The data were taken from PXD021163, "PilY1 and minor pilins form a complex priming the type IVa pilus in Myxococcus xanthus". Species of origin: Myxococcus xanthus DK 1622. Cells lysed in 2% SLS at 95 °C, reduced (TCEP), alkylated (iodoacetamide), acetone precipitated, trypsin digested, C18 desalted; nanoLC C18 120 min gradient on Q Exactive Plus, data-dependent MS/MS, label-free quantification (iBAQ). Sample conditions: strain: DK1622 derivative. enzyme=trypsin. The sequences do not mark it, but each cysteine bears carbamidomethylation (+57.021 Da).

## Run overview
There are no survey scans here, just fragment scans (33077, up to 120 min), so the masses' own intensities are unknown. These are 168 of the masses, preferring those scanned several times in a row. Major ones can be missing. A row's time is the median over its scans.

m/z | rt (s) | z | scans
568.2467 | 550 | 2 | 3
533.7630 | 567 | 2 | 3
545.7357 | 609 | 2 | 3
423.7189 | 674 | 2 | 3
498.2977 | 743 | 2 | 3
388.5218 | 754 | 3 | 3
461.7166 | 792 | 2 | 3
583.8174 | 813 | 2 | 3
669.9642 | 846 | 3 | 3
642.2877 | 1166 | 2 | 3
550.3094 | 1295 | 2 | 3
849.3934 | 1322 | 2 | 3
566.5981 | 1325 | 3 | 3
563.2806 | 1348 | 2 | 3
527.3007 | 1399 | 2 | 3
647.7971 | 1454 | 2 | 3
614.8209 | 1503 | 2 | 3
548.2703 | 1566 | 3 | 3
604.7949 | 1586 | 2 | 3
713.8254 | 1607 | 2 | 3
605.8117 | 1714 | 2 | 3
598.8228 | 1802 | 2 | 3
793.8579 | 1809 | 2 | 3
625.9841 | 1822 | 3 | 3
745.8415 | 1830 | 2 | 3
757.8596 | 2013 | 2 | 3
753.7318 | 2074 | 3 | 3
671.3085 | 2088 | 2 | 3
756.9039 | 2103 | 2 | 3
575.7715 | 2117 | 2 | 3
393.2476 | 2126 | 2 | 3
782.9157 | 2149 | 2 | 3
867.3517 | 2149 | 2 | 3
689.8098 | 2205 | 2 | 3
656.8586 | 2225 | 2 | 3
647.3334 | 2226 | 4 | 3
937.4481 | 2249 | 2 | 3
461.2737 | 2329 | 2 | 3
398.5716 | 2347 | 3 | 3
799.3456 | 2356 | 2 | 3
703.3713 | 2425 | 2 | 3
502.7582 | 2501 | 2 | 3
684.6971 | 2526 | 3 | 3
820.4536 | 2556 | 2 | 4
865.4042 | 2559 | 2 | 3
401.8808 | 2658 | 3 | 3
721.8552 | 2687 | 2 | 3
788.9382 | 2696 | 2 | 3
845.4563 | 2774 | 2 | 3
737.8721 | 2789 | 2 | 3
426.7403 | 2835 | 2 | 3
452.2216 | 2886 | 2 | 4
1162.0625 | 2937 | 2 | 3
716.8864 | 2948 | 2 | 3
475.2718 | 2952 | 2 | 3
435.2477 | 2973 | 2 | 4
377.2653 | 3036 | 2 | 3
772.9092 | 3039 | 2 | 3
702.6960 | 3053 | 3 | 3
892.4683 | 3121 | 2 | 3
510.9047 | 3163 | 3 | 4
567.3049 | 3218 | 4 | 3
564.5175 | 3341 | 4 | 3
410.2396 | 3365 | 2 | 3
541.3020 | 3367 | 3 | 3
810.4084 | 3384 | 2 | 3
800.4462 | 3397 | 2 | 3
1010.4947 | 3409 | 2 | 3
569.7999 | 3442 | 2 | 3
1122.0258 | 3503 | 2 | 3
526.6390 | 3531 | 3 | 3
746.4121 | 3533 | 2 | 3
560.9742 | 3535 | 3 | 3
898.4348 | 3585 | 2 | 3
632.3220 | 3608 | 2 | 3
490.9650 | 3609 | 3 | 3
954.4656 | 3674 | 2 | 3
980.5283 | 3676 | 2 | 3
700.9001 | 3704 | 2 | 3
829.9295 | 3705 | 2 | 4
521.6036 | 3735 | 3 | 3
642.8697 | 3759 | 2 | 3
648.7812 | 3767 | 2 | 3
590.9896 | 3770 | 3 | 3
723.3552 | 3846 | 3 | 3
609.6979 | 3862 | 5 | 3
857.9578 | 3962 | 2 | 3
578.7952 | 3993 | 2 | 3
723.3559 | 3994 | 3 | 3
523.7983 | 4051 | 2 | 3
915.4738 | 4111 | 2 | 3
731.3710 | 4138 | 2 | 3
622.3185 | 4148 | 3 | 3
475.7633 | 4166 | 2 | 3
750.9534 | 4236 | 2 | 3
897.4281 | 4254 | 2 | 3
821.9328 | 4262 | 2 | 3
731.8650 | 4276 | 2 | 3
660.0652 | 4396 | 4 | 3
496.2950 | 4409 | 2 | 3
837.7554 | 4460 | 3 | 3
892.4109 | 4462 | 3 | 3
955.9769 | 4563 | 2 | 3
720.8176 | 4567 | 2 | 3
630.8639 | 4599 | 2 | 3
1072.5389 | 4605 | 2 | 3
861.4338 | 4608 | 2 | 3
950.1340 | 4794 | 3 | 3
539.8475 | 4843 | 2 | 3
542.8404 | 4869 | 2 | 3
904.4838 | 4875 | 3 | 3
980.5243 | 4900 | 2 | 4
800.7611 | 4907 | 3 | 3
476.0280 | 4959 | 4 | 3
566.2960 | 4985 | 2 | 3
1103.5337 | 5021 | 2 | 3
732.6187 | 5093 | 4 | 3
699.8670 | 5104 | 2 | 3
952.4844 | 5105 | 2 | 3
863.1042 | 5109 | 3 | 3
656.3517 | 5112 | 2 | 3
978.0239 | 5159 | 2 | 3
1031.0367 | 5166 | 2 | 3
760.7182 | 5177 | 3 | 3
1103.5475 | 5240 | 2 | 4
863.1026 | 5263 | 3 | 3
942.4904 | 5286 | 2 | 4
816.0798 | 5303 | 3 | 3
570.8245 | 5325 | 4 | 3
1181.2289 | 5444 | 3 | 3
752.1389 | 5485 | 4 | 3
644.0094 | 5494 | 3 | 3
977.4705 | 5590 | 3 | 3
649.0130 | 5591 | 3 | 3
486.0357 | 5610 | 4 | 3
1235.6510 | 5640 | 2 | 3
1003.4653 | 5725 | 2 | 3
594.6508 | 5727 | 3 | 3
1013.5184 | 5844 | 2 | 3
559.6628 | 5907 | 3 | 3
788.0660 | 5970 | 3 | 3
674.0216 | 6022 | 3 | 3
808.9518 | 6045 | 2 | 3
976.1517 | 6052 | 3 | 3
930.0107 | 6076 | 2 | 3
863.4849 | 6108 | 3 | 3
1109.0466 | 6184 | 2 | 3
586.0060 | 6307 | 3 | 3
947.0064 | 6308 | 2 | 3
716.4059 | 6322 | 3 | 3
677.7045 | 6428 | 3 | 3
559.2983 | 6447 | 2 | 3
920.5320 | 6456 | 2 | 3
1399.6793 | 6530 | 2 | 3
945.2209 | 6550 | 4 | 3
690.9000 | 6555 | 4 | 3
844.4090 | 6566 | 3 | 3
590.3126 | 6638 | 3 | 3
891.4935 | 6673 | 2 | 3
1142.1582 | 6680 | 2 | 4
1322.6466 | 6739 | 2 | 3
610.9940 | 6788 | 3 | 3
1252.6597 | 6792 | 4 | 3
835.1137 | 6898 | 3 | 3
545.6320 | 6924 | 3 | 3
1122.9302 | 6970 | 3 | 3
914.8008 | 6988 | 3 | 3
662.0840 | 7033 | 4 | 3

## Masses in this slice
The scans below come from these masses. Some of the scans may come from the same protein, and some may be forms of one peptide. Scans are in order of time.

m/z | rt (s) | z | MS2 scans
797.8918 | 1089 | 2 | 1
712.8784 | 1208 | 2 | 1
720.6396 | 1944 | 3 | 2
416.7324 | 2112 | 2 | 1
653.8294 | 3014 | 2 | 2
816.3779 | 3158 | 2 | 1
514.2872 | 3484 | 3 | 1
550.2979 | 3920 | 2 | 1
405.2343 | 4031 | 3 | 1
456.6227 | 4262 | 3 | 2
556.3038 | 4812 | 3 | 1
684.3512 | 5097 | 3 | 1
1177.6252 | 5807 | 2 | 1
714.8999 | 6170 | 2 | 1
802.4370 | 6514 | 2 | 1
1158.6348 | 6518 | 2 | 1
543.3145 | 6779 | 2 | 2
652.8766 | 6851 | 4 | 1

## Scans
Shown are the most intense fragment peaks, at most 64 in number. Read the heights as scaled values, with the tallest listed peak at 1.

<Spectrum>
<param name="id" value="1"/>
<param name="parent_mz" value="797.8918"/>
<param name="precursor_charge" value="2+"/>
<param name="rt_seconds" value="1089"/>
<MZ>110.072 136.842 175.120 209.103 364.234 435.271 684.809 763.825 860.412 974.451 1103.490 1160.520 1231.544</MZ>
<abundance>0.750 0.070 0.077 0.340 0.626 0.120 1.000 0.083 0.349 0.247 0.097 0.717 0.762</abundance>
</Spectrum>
Likeliest peptide: LLHAGENPEEQTTR 99%
Protein: histidine kinase (MXAN_4445, Q1D407)
Peaks accounted for:
ion	m/z
y1	175.120
y7	860.412
y8	974.451
y9	1103.490
y10	1160.520
y11	1231.544
y12^2	684.809
b3	364.234
b4	435.271
HA internal	209.103
imm. H	110.072

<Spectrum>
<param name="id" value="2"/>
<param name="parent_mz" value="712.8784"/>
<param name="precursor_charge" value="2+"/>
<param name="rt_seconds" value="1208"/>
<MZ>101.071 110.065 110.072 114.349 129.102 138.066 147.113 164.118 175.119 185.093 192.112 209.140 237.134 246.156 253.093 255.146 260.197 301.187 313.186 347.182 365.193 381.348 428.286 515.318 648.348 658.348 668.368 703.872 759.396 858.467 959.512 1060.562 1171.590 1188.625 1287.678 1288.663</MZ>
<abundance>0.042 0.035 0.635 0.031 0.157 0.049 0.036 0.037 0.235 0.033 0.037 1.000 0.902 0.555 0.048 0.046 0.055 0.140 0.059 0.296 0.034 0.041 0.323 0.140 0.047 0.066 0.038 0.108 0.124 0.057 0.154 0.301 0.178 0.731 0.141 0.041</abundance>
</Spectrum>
Likeliest peptide: HVQTTVTPVTDAR 99%
Protein: histidine kinase (MXAN_4445, Q1D407)
Peaks accounted for:
ion	m/z
y1	175.119
y2	246.156
y6	658.348
y7	759.396
y8	858.467
y9	959.512
y10	1060.562
y11	1188.625
y12	1287.678
b2	237.134
b3	365.193
y11-NH3	1171.590
b3-H2O	347.182
b6-H2O	648.348
a2	209.140
precursor-H2O^2	703.872
imm. Q	101.071
imm. H	110.072

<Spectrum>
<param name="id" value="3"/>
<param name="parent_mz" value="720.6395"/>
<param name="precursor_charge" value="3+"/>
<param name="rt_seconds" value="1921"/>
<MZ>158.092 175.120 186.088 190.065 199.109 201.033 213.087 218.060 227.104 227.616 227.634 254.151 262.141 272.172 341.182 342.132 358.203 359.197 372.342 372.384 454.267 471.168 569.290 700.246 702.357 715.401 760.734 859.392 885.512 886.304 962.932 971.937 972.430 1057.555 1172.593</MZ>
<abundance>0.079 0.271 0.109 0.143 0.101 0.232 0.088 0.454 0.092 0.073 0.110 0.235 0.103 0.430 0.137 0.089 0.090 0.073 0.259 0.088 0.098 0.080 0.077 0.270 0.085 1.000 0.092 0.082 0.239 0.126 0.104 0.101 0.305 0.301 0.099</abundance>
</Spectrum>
Likeliest peptide: GCPEDENDADGDGIPDKLDK 90%
Protein: OmpA domain protein (MXAN_2090, Q1DAK4)
Peaks accounted for:
ion	m/z
y2	262.141
y6	715.401
y6^2	358.203
y8	885.512
y10	1057.555
y11	1172.593
y18^2	971.937
b2	218.060
y18-H2O^2	962.932
a2	190.065
PE-CO internal	199.109
PD internal	213.087
PE internal	227.104
PDK internal	341.182
PED internal	342.132
IPDK internal	454.267
PEDEND internal	700.246

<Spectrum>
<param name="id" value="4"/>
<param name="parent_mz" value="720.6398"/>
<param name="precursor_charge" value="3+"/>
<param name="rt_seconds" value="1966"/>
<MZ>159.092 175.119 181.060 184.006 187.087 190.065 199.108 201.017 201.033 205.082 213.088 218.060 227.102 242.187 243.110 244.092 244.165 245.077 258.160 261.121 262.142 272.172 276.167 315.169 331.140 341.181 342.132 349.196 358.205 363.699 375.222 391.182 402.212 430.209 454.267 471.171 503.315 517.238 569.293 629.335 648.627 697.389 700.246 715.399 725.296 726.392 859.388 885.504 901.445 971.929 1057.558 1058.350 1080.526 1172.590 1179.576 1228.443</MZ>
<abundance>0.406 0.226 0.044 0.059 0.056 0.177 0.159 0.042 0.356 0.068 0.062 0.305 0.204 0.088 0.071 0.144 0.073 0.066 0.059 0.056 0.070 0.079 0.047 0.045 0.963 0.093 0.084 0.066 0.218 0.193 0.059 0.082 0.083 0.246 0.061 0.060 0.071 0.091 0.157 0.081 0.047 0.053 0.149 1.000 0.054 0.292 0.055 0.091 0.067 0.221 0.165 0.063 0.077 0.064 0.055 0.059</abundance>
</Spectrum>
Same precursor as scan 3. Recurring here: that scan's b2, y2, y6, y6^2, y8, y10, y11 and y18^2.
Likeliest peptide: GCPEDENDADGDGIPDKLDK 90%
Protein: OmpA domain protein (MXAN_2090, Q1DAK4)
Peaks accounted for:
ion	m/z
y2	262.142
y3	375.222
y4	503.315
y6	715.399
y6^2	358.205
y8	885.504
y10	1057.558
y11	1172.590
y18^2	971.929
b2	218.060
y6-H2O	697.389
y6-H2O^2	349.196
a2	190.065
ADG internal	244.092
PDK internal	341.181
PED internal	342.132
IPDK internal	454.267
PEDE internal	471.171
PDKLD internal	569.293
PEDEND internal	700.246

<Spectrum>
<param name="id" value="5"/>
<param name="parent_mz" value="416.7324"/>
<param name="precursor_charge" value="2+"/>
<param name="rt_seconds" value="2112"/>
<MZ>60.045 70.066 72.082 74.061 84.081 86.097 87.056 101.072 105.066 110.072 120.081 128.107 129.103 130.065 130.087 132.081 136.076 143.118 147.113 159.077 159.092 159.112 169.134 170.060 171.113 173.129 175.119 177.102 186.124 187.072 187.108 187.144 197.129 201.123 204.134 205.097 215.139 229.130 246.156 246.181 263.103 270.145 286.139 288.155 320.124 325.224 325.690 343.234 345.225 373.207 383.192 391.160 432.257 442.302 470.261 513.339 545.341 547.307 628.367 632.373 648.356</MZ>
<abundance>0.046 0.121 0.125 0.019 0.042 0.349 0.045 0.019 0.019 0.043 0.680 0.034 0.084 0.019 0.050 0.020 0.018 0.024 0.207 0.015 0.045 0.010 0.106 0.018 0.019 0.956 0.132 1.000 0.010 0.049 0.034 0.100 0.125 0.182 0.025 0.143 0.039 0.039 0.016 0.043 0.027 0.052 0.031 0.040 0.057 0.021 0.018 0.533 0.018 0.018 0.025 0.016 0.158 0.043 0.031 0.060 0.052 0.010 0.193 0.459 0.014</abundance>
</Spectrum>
Likeliest peptide: GFDAVPVK 99%
Protein: OmpA domain protein (MXAN_2090, Q1DAK4)
Peaks accounted for:
ion	m/z
y1	147.113
y2	246.181
y3	343.234
y4	442.302
y5	513.339
y6	628.367
b2	205.097
b3	320.124
b4	391.160
y1-H2O	129.103
y1-NH3	130.087
y3-H2O	325.224
a2	177.102
AV-CO internal	143.118
DA-CO internal	159.077
VP-CO internal	169.134
AV internal	171.113
DA internal	187.072
VP internal	197.129
FD internal	263.103
DAV internal	286.139
DAVP internal	383.192
imm. P	70.066
imm. V	72.082
imm. K-NH3	84.081
imm. F	120.081
Further peaks fit a co-eluting peptide: SISISVAR (2+, m/z 416.75): y1 175.119, b2 201.123, y2 246.156, b3 288.155, y3 345.225, y4 432.257, y5 545.341, y6 632.373

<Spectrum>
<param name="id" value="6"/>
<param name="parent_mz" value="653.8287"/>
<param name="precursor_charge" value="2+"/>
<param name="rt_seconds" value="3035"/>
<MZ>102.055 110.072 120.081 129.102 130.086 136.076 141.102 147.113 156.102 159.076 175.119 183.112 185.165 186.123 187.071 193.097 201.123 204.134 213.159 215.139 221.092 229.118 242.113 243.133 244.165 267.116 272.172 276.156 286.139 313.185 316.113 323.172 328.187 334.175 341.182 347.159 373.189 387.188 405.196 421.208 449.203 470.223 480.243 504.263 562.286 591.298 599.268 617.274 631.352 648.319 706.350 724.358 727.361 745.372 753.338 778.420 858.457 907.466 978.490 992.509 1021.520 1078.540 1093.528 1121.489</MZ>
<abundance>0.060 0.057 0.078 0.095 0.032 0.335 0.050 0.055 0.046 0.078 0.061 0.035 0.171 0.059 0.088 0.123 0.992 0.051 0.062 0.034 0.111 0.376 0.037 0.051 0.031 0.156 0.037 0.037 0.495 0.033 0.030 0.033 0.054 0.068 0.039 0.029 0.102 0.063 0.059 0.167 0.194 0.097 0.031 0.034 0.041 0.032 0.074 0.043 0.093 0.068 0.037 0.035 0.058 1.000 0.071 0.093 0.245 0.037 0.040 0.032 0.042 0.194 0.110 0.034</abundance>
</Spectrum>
Likeliest peptide: DIGYLPGSVEEK 99%
Protein: PhoH family protein (MXAN_3188, Q1D7I4)
Peaks accounted for:
ion	m/z
y1	147.113
y2	276.156
y3	405.196
y4	504.263
y5	591.298
y6	648.319
y7	745.372
y7^2	373.189
y8	858.457
y9	1021.520
y10	1078.540
b2	229.118
b3	286.139
b4	449.203
b5	562.286
y1-H2O	129.102
y1-NH3	130.086
y3-H2O	387.188
y7-H2O	727.361
a2	201.123
a4	421.208
GY-CO internal	193.097
GY internal	221.092
PGS internal	242.113
IGY internal	334.175
PGSV internal	341.182
PGSVE internal	470.223
PGSVEE internal	599.268
imm. E	102.055
imm. Y	136.076

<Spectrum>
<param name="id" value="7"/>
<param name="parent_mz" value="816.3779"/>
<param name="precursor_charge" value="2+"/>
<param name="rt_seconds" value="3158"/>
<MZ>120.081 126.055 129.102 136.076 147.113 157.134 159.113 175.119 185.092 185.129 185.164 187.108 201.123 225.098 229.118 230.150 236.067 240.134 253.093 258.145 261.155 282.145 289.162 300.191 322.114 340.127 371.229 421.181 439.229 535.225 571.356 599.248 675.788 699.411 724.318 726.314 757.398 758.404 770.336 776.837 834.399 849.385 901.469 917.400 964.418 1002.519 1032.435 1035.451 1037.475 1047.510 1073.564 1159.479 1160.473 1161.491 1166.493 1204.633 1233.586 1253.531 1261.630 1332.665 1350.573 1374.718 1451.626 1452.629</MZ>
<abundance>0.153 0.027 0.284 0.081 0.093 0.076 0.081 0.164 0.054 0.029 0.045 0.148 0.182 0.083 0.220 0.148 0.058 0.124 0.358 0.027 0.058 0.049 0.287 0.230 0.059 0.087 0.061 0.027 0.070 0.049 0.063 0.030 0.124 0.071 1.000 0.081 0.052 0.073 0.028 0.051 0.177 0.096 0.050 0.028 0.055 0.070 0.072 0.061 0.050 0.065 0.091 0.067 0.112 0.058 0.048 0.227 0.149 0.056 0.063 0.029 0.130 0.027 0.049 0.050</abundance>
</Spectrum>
Likeliest peptide: ALPPSMADSNLMDNR 99%
Protein: PhoH family protein (MXAN_3188, Q1D7I4)
Peaks accounted for:
ion	m/z
y1	175.119
y2	289.162
y4	535.225
y7	849.385
y8	964.418
y9	1035.451
y10	1166.493
y11	1253.531
y12	1350.573
y12^2	675.788
y13^2	724.318
b2	185.129
a2	157.134
PPS internal	282.145
PPSMAD internal	599.248

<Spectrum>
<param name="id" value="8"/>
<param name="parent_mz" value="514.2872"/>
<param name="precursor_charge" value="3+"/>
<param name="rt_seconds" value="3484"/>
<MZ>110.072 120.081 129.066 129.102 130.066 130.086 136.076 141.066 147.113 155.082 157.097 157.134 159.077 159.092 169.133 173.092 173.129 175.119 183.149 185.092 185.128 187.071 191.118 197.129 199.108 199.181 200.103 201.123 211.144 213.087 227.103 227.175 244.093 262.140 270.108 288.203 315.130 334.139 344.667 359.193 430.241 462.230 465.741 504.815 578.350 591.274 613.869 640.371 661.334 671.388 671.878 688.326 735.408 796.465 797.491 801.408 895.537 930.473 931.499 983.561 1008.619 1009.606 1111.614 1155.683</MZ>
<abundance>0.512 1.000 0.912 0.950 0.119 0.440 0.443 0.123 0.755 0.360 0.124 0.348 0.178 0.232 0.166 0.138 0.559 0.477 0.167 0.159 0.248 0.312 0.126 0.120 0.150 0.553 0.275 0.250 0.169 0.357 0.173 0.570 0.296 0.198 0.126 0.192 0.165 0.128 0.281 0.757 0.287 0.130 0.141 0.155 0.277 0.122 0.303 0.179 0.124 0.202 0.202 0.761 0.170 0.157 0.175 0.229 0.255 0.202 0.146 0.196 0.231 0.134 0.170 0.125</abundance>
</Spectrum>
Likeliest peptide: AGADAFLVRPLAPDK 99%
Protein: histidine kinase (MXAN_4445, Q1D407)
Peaks accounted for:
ion	m/z
y1	147.113
y2	262.140
y3	359.193
y6	640.371
y7	796.465
y8	895.537
y9	1008.619
y9^2	504.815
y10	1155.683
y10^2	578.350
y11^2	613.869
y12^2	671.388
y14^2	735.408
b2	129.066
b3	200.103
b4	315.130
b11	1111.614
y1-H2O	129.102
y1-NH3	130.086
GAD internal	244.093
DAF internal	334.139
imm. F	120.081

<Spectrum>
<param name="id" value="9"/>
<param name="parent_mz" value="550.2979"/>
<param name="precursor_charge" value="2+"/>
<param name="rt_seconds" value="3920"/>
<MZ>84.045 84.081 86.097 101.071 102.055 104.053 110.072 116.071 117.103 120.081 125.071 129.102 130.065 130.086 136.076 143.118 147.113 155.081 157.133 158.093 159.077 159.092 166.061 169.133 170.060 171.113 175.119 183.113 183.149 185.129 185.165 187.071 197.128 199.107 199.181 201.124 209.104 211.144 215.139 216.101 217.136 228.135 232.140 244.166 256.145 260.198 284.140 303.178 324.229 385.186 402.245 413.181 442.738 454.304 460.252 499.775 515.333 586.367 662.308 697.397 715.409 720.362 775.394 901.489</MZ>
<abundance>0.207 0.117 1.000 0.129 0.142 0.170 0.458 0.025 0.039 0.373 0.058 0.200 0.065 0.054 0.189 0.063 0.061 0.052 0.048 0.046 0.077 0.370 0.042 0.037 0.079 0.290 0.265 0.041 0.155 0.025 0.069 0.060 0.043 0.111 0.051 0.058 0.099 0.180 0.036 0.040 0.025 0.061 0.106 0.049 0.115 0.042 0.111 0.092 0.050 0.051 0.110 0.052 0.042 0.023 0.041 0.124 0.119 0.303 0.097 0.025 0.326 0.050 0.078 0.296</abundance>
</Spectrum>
Likeliest peptide: TPWEALVGAR 99%
Protein: OmpA domain protein (MXAN_2090, Q1DAK4)
Peaks accounted for:
ion	m/z
y1	175.119
y3	303.178
y4	402.245
y5	515.333
y6	586.367
y7	715.409
y8	901.489
y9^2	499.775
b2	199.107
b3	385.186
y1-NH3	158.093
y7-H2O	697.397
y8-NH3^2	442.738
a2	171.113
AL-CO internal	157.133
AL internal	185.129
VGA internal	228.135
PW-CO internal	256.145
PW internal	284.140
PWE internal	413.181
imm. E-H2O	84.045
imm. L/I	86.097
imm. E	102.055
imm. W	159.092

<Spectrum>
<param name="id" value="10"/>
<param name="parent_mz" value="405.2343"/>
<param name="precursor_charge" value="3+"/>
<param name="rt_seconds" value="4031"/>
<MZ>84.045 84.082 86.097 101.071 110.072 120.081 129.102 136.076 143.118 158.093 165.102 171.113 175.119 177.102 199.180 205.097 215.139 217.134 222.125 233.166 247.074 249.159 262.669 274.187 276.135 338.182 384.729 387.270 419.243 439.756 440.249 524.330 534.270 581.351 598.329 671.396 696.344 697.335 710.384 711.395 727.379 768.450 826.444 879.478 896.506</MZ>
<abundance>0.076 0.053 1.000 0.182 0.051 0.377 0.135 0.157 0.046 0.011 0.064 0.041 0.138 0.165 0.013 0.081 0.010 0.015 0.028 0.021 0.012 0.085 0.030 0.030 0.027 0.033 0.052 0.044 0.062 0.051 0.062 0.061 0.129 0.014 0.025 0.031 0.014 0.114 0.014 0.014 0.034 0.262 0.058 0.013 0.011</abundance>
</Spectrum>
Likeliest peptide: LGFQPFHLVR 99%
Protein: histidine kinase (MXAN_4445, Q1D407)
Peaks accounted for:
ion	m/z
y1	175.119
y2	274.187
y3	387.270
y4	524.330
y4^2	262.669
y5	671.396
y6	768.450
y6^2	384.729
y7	896.506
b2	171.113
y1-NH3	158.093
y7-NH3	879.478
y7-NH3^2	440.249
a2	143.118
GF-CO internal	177.102
GF internal	205.097
FQ internal	276.135
imm. Q-NH3	84.045
imm. L/I	86.097
imm. Q	101.071
imm. H	110.072
imm. F	120.081

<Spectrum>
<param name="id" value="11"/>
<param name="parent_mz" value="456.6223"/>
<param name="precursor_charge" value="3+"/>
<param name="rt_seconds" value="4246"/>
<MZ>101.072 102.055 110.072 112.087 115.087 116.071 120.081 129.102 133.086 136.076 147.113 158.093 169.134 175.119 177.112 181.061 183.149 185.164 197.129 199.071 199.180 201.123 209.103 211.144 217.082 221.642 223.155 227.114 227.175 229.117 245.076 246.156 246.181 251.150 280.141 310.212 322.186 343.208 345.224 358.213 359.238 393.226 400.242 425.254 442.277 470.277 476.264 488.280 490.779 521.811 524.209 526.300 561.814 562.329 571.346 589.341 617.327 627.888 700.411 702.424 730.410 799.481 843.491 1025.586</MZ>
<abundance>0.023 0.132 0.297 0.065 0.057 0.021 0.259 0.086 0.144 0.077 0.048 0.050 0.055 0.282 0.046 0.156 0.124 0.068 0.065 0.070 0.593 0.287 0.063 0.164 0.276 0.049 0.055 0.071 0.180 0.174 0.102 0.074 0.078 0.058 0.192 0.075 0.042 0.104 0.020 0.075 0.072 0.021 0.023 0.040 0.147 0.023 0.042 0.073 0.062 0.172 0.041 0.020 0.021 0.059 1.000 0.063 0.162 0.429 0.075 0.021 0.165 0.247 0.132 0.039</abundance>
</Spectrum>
Likeliest peptide: LLVSRPIFPLGR 99%
Protein: PhoH family protein (MXAN_3188, Q1D7I4)
Peaks accounted for:
ion	m/z
y1	175.119
y3	345.224
y4	442.277
y4^2	221.642
y5	589.341
y6	702.424
y7	799.481
y7^2	400.242
y9^2	521.811
y10^2	571.346
y11^2	627.888
b2	227.175
y1-NH3	158.093
y4-NH3	425.254
y6-NH3^2	343.208
y9-NH3	1025.586
a2	199.180
PI-CO internal	183.149
PI internal	211.144
PIF internal	358.213
imm. R-NH3	112.087
imm. F	120.081
Further peaks fit a co-eluting peptide: DEAAHLLEEIAR (3+, m/z 456.24): b2 245.076, y2 246.156, y3 359.238, y4 488.280, b5 524.209, y5 617.327, y6 730.410, y7 843.491

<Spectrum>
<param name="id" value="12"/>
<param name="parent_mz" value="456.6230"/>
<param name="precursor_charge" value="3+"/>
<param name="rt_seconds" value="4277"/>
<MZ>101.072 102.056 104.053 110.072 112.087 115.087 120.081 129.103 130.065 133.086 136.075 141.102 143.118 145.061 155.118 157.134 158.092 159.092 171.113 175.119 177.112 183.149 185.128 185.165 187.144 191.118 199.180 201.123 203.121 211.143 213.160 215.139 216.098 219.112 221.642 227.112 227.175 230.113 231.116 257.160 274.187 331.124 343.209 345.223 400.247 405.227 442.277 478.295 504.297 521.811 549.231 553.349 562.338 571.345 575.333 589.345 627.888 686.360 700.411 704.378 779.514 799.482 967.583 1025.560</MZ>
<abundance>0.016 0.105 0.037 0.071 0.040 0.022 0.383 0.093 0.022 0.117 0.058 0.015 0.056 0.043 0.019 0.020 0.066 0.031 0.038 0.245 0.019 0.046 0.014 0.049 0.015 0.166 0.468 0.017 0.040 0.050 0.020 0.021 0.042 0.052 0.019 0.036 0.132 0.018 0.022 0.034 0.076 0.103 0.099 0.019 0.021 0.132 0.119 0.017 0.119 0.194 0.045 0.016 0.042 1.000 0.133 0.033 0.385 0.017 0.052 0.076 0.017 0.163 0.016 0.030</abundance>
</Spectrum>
Same precursor as scan 11. Recurring here: that scan's y4, y4^2, y5, y7, y7^2, y9^2, y10^2 and y11^2.
Likeliest peptide: LLVSRPIFPLGR 99%
Protein: PhoH family protein (MXAN_3188, Q1D7I4)
Peaks accounted for:
ion	m/z
y1	175.119
y3	345.223
y4	442.277
y4^2	221.642
y5	589.345
y7	799.482
y7^2	400.247
y8^2	478.295
y9^2	521.811
y10^2	571.345
y11^2	627.888
b2	227.175
b7	779.514
y1-NH3	158.092
y6-NH3^2	343.209
y10-H2O^2	562.338
a2	199.180
LG-CO internal	143.118
LG internal	171.113
PI-CO internal	183.149
LV-CO internal	185.165
PI internal	211.143
LV internal	213.160
imm. R-NH3	112.087
imm. F	120.081
Further peaks fit a co-eluting peptide: AFSGADIEAVMVR (3+, m/z 455.90): b2 219.112, y2 274.187, y3 405.227, y4 504.297, b6 549.231, y5 575.333, y6 704.378

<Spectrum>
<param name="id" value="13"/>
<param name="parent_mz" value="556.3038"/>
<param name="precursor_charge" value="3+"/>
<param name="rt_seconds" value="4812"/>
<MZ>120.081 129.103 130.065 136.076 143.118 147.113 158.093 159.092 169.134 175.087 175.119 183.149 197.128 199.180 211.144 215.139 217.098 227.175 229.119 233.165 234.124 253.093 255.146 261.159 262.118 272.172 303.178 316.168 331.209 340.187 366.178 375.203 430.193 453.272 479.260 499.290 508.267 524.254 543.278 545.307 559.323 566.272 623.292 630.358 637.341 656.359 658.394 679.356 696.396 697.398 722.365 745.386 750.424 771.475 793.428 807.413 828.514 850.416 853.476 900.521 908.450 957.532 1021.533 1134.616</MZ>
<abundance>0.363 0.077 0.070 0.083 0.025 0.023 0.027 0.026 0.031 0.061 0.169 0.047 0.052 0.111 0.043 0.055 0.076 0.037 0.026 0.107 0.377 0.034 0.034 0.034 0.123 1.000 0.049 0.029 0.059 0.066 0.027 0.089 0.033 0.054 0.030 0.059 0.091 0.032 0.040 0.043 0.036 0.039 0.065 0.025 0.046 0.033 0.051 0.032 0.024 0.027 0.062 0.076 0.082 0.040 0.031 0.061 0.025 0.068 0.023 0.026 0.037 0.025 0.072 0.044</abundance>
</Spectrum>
Likeliest peptide: NFILDTNVLLHDPR 99%
Protein: PhoH family protein (MXAN_3188, Q1D7I4)
Peaks accounted for:
ion	m/z
y1	175.119
y2	272.172
y4	524.254
y5	637.341
y6	750.424
b2	262.118
b3	375.203
y1-NH3	158.093
y2-NH3	255.146
a2	234.124
IL-CO internal	199.180
IL internal	227.175
LD internal	229.119
FI-CO internal	233.165
HD internal	253.093
FI internal	261.159
LHD internal	366.178
DTNV internal	430.193
LLHD internal	479.260
imm. F	120.081
Further peaks fit a co-eluting peptide: RDFFIAGLNALDGVR (3+, m/z 555.30): y3 331.209, y5 559.323, b4 566.272, y6 630.358, b5 679.356, b7 807.413

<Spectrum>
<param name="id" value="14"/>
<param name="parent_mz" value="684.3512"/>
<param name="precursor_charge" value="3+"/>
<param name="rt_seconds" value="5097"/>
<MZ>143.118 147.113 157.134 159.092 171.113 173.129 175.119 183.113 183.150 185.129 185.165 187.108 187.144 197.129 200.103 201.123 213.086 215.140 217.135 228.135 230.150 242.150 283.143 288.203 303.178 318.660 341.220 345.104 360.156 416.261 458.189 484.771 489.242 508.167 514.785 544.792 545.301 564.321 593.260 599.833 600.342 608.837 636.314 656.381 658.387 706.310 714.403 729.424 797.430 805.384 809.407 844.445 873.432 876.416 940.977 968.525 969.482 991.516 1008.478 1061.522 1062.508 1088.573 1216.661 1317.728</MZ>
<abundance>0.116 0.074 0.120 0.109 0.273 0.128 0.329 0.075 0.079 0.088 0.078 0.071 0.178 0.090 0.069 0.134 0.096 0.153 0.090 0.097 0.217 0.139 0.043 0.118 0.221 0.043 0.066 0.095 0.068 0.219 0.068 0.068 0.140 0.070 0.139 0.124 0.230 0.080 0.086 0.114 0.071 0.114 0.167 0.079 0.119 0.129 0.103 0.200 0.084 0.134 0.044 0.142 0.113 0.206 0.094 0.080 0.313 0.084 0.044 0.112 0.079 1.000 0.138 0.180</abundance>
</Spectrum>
Likeliest peptide: LGGDDYLTKPFDALELGAR 99%
Protein: histidine kinase (MXAN_4445, Q1D407)
Peaks accounted for:
ion	m/z
y1	175.119
y3	303.178
y4	416.261
y5	545.301
y6	658.387
y7	729.424
y8	844.445
y9	991.516
y10	1088.573
y10^2	544.792
y11	1216.661
y11^2	608.837
y12	1317.728
y14^2	797.430
y17^2	940.977
y18^2	969.482
b2	171.113
b3	228.135
b5	458.189
y11-H2O^2	599.833
b15-H2O^2	809.407
a2	143.118
AL-CO internal	157.134
AL internal	185.129
LT-CO internal	187.144
LT-H2O internal	197.129
LT internal	215.140
TK internal	230.150
LGA internal	242.150
GGDD internal	345.104
PFD internal	360.156

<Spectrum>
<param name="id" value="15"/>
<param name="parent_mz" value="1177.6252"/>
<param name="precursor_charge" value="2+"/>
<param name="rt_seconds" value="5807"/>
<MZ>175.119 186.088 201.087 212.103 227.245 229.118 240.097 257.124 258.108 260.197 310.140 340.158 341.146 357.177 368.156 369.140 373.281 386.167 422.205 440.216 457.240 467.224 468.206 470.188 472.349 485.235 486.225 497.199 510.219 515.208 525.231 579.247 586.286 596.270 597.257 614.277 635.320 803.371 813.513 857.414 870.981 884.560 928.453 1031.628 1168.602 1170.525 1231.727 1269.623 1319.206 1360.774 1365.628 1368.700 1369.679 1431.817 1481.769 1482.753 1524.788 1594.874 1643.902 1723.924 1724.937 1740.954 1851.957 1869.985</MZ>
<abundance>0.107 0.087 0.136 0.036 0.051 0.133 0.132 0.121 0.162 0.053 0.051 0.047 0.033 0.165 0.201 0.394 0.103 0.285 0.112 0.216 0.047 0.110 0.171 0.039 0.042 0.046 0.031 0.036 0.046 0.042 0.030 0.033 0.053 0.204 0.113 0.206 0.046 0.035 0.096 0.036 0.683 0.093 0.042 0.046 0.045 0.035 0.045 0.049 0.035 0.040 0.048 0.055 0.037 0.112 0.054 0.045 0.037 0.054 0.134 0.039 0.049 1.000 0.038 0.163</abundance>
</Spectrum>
Likeliest peptide: QGAEVEPPDAESLFANQVVLLK 90%
Protein: PhoH family protein (MXAN_3188, Q1D7I4)
Peaks accounted for:
ion	m/z
y2	260.197
y3	373.281
y4	472.349
y7	813.513
y8	884.560
y9	1031.628
y11	1231.727
y12	1360.774
y13	1431.817
y15	1643.902
y16	1740.954
y16^2	870.981
y17	1869.985
b2	186.088
b3	257.124
b4	386.167
b5	485.235
b6	614.277
y16-NH3	1723.924
b3-NH3	240.097
b4-H2O	368.156
b4-NH3	369.140
b5-H2O	467.224
b5-NH3	468.206
b6-H2O	596.270
b6-NH3	597.257
a5	457.240
a6	586.286
precursor-H2O^2	1168.602
AE internal	201.087
EV internal	229.118
GAE internal	258.108
PPD internal	310.140
GAEV internal	357.177
PPDAE internal	510.219
y16-NH3 13C	1724.937

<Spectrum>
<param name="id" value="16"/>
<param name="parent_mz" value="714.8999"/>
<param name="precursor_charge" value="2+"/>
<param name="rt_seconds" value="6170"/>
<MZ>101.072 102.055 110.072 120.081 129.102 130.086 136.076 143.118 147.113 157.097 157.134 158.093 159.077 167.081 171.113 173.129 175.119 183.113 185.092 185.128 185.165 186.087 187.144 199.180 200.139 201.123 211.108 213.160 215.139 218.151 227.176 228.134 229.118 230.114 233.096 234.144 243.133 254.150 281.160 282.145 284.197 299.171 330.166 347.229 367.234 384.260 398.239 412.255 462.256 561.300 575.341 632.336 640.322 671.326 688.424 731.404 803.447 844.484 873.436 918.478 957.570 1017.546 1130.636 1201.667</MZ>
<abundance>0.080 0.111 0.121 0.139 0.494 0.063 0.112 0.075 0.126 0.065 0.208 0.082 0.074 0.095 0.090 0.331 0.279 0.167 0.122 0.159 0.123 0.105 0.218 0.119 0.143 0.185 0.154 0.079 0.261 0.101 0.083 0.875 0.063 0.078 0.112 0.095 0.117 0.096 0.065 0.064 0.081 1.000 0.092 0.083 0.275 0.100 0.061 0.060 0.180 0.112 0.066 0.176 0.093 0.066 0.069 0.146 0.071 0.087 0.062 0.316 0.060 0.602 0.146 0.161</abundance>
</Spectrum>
Likeliest peptide: LNAIVDDLLDLSK 99%
Protein: histidine kinase (MXAN_4445, Q1D407)
Peaks accounted for:
ion	m/z
y1	147.113
y2	234.144
y3	347.229
y4	462.256
y5	575.341
y6	688.424
y7	803.447
y8	918.478
y9	1017.546
y10	1130.636
y11	1201.667
b2	228.134
b3	299.171
b4	412.255
y1-H2O	129.102
y1-NH3	130.086
b2-NH3	211.108
b3-H2O	281.160
b3-NH3	282.145
a2	200.139
a4	384.260
AI-CO internal	157.134
NA-CO internal	158.093
LS-CO internal	173.129
LS-H2O internal	183.113
AI internal	185.128
IV-CO internal	185.165
NA internal	186.087
LL-CO internal	199.180
LS internal	201.123
IV internal	213.160
LL internal	227.176
DL internal	229.118
AIV internal	284.197
NAIV internal	398.239

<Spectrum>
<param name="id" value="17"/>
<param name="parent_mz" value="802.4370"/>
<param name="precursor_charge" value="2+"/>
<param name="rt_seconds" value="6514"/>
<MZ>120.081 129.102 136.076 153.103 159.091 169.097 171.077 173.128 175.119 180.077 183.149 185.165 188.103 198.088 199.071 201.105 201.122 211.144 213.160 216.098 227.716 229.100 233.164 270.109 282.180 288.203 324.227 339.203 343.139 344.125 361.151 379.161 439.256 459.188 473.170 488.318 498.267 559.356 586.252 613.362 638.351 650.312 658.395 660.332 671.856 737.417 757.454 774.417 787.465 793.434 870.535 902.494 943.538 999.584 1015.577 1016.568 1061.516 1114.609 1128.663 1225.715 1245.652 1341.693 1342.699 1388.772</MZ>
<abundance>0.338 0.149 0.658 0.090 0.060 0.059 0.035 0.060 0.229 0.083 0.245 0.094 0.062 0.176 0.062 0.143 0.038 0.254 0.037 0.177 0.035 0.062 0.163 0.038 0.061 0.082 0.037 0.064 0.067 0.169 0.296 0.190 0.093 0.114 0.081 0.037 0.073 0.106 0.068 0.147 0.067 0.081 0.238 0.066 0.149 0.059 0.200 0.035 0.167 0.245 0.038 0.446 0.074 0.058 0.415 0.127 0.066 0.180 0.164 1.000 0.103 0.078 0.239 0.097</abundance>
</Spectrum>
Likeliest peptide: QSYPLLDEVATVLR 99%
Protein: OmpA domain protein (MXAN_2090, Q1DAK4)
Peaks accounted for:
ion	m/z
y1	175.119
y2	288.203
y4	488.318
y5	559.356
y7	787.465
y8	902.494
y9	1015.577
y10	1128.663
y11	1225.715
y11^2	613.362
y12	1388.772
b2	216.098
b3	379.161
b2-H2O	198.088
b2-NH3	199.071
b3-H2O	361.151
b4-NH3	459.188
a2	188.103
precursor-H2O^2	793.434
TV-CO internal	173.128
PL-CO internal	183.149
VL-CO internal	185.165
TV internal	201.122
PL internal	211.144
VL internal	213.160
PLL internal	324.227
PLLD internal	439.256
imm. Y	136.076

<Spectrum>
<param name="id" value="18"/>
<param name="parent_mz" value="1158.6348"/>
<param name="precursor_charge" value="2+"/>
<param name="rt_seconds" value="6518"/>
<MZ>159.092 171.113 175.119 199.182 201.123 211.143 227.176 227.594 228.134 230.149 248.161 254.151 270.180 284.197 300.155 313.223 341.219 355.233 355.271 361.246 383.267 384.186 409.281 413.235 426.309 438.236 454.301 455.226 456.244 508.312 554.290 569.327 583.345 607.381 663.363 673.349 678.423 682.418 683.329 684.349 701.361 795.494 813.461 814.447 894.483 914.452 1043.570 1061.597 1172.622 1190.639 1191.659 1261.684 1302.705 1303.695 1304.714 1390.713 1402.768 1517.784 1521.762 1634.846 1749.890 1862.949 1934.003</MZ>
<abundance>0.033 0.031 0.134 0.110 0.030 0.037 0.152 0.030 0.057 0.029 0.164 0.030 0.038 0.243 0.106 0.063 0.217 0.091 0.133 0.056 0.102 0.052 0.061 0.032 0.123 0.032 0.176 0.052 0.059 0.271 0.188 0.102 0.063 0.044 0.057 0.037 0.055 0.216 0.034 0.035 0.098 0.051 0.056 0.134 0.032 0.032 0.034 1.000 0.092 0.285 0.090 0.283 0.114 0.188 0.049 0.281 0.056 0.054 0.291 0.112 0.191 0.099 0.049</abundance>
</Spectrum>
Likeliest peptide: ILGVALDLMEAEPGTQAVFITK 99%
Protein: PhoH family protein (MXAN_3188, Q1D7I4)
Peaks accounted for:
ion	m/z
y2	248.161
y3	361.246
y4	508.312
y5	607.381
y6	678.423
y10	1061.597
y11	1190.639
y12	1261.684
y13	1390.713
y14	1521.762
y15	1634.846
y16	1749.890
y17	1862.949
y18	1934.003
b2	227.176
b3	284.197
b4	383.267
b5	454.301
b7	682.418
b8	795.494
y2-H2O	230.149
y10-H2O	1043.570
y11-H2O	1172.622
a2	199.182
a4	355.271
a5	426.309
LG internal	171.113
GVA internal	228.134
LGV internal	270.180
ALD internal	300.155
LGVA internal	341.219
PGTQ internal	384.186
PGTQA internal	455.226
PGTQAV internal	554.290

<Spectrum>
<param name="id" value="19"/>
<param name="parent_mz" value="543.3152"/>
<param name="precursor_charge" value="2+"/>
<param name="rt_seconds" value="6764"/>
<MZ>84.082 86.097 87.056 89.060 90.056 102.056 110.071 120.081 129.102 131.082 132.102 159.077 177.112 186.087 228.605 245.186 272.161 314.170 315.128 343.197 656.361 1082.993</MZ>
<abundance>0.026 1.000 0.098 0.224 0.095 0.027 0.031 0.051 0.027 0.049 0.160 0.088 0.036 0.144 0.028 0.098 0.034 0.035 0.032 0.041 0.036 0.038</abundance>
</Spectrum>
Likeliest peptide: SALAELAANLL 99%
Protein: PhoH family protein (MXAN_3188, Q1D7I4)
Peaks accounted for:
ion	m/z
y1	132.102
y2	245.186
b2	159.077
b3	272.161
b4	343.197
b7	656.361
a2	131.082
AN internal	186.087
LAE internal	314.170
imm. L/I	86.097
imm. N	87.056
imm. E	102.056

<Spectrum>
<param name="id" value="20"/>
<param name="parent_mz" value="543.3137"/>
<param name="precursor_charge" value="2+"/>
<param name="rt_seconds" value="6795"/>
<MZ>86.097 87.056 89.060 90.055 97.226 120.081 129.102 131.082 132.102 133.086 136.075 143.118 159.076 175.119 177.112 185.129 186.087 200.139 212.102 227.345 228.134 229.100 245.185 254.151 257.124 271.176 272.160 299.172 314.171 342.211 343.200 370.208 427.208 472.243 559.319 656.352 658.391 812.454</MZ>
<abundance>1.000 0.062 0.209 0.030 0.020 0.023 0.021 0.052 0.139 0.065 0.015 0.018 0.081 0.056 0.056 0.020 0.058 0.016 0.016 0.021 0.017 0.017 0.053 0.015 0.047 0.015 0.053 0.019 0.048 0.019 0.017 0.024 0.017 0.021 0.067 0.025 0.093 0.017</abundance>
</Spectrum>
The same precursor as scan 19. The peaks in common include scan 19's b2, b3, b4, b7, y1 and y2.
Likeliest peptide: SALAELAANLL 99%
Protein: PhoH family protein (MXAN_3188, Q1D7I4)
Peaks accounted for:
ion	m/z
y1	132.102
y2	245.185
b2	159.076
b3	272.160
b4	343.200
b5	472.243
b7	656.352
b3-H2O	254.151
a2	131.082
AL internal	185.129
AN internal	186.087
NL-CO internal	200.139
NL internal	228.134
AAN internal	257.124
ANL internal	299.172
LAE internal	314.171
LAAN internal	370.208
imm. L/I	86.097
imm. N	87.056

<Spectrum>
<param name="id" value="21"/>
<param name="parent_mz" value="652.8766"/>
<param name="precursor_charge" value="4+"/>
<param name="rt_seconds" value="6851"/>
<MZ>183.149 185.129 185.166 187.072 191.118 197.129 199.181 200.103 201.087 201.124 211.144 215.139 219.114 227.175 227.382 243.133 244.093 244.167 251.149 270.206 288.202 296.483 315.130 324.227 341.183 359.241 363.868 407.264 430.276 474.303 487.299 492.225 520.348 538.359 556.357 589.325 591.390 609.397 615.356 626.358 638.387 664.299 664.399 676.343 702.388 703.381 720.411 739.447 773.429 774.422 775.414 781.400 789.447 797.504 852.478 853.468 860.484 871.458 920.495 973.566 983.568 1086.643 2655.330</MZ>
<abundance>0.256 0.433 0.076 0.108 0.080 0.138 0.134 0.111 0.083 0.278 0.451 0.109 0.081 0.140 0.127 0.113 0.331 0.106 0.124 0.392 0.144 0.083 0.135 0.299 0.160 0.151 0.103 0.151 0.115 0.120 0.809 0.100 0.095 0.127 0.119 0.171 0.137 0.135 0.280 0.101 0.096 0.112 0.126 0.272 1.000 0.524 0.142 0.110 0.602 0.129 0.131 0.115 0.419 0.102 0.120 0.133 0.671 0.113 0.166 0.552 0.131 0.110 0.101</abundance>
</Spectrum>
Likeliest peptide: AGADAFLVRPLAPDKLLATVDSLVR 90%
Protein: histidine kinase (MXAN_4445, Q1D407)
Peaks accounted for:
ion	m/z
y4	474.303
y5	589.325
y7	789.447
y8	860.484
y9	973.566
y10	1086.643
b3	200.103
b4	315.130

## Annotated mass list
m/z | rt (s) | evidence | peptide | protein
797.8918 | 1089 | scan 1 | LLHAGENPEEQTTR | histidine kinase (Q1D407)
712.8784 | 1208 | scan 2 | HVQTTVTPVTDAR | histidine kinase (Q1D407)
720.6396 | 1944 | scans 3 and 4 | GCPEDENDADGDGIPDKLDK | OmpA domain protein (Q1DAK4)
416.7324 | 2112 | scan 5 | GFDAVPVK | OmpA domain protein (Q1DAK4)
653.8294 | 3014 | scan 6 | DIGYLPGSVEEK | PhoH family protein (Q1D7I4)
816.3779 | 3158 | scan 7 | ALPPSMADSNLMDNR | PhoH family protein (Q1D7I4)
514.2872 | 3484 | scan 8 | AGADAFLVRPLAPDK | histidine kinase (Q1D407)
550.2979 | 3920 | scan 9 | TPWEALVGAR | OmpA domain protein (Q1DAK4)
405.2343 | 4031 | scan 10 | LGFQPFHLVR | histidine kinase (Q1D407)
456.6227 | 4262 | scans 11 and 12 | LLVSRPIFPLGR | PhoH family protein (Q1D7I4)
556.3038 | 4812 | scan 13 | NFILDTNVLLHDPR | PhoH family protein (Q1D7I4)
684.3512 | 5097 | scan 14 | LGGDDYLTKPFDALELGAR | histidine kinase (Q1D407)
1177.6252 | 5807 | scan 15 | QGAEVEPPDAESLFANQVVLLK | PhoH family protein (Q1D7I4)
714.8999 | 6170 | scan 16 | LNAIVDDLLDLSK | histidine kinase (Q1D407)
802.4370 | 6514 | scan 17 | QSYPLLDEVATVLR | OmpA domain protein (Q1DAK4)
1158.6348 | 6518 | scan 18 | ILGVALDLMEAEPGTQAVFITK | PhoH family protein (Q1D7I4)
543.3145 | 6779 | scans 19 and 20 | SALAELAANLL | PhoH family protein (Q1D7I4)
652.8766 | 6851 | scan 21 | AGADAFLVRPLAPDKLLATVDSLVR | histidine kinase (Q1D407)

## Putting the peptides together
- Scans 1, 2, 8, 10, 14, 16 and 21: 7 peptides of histidine kinase (MXAN_4445, Q1D407). These scans cover residues 341-354, 360-369, 389-401, 475-487, 766-790 and 892-910 of its 1109 residues.
- Scans 3, 4, 5, 9 and 17: 4 peptides of OmpA domain protein (MXAN_2090, Q1DAK4). These scans cover residues 35-42, 280-289, 419-438 and 511-524 of its 639 residues.
- Scans 6, 7, 11, 12, 13, 15, 18, 19 and 20: 7 peptides of PhoH family protein (MXAN_3188, Q1D7I4). These scans cover residues 4-17, 87-123, 171-192, 279-302 and 429-439 of its 439 residues.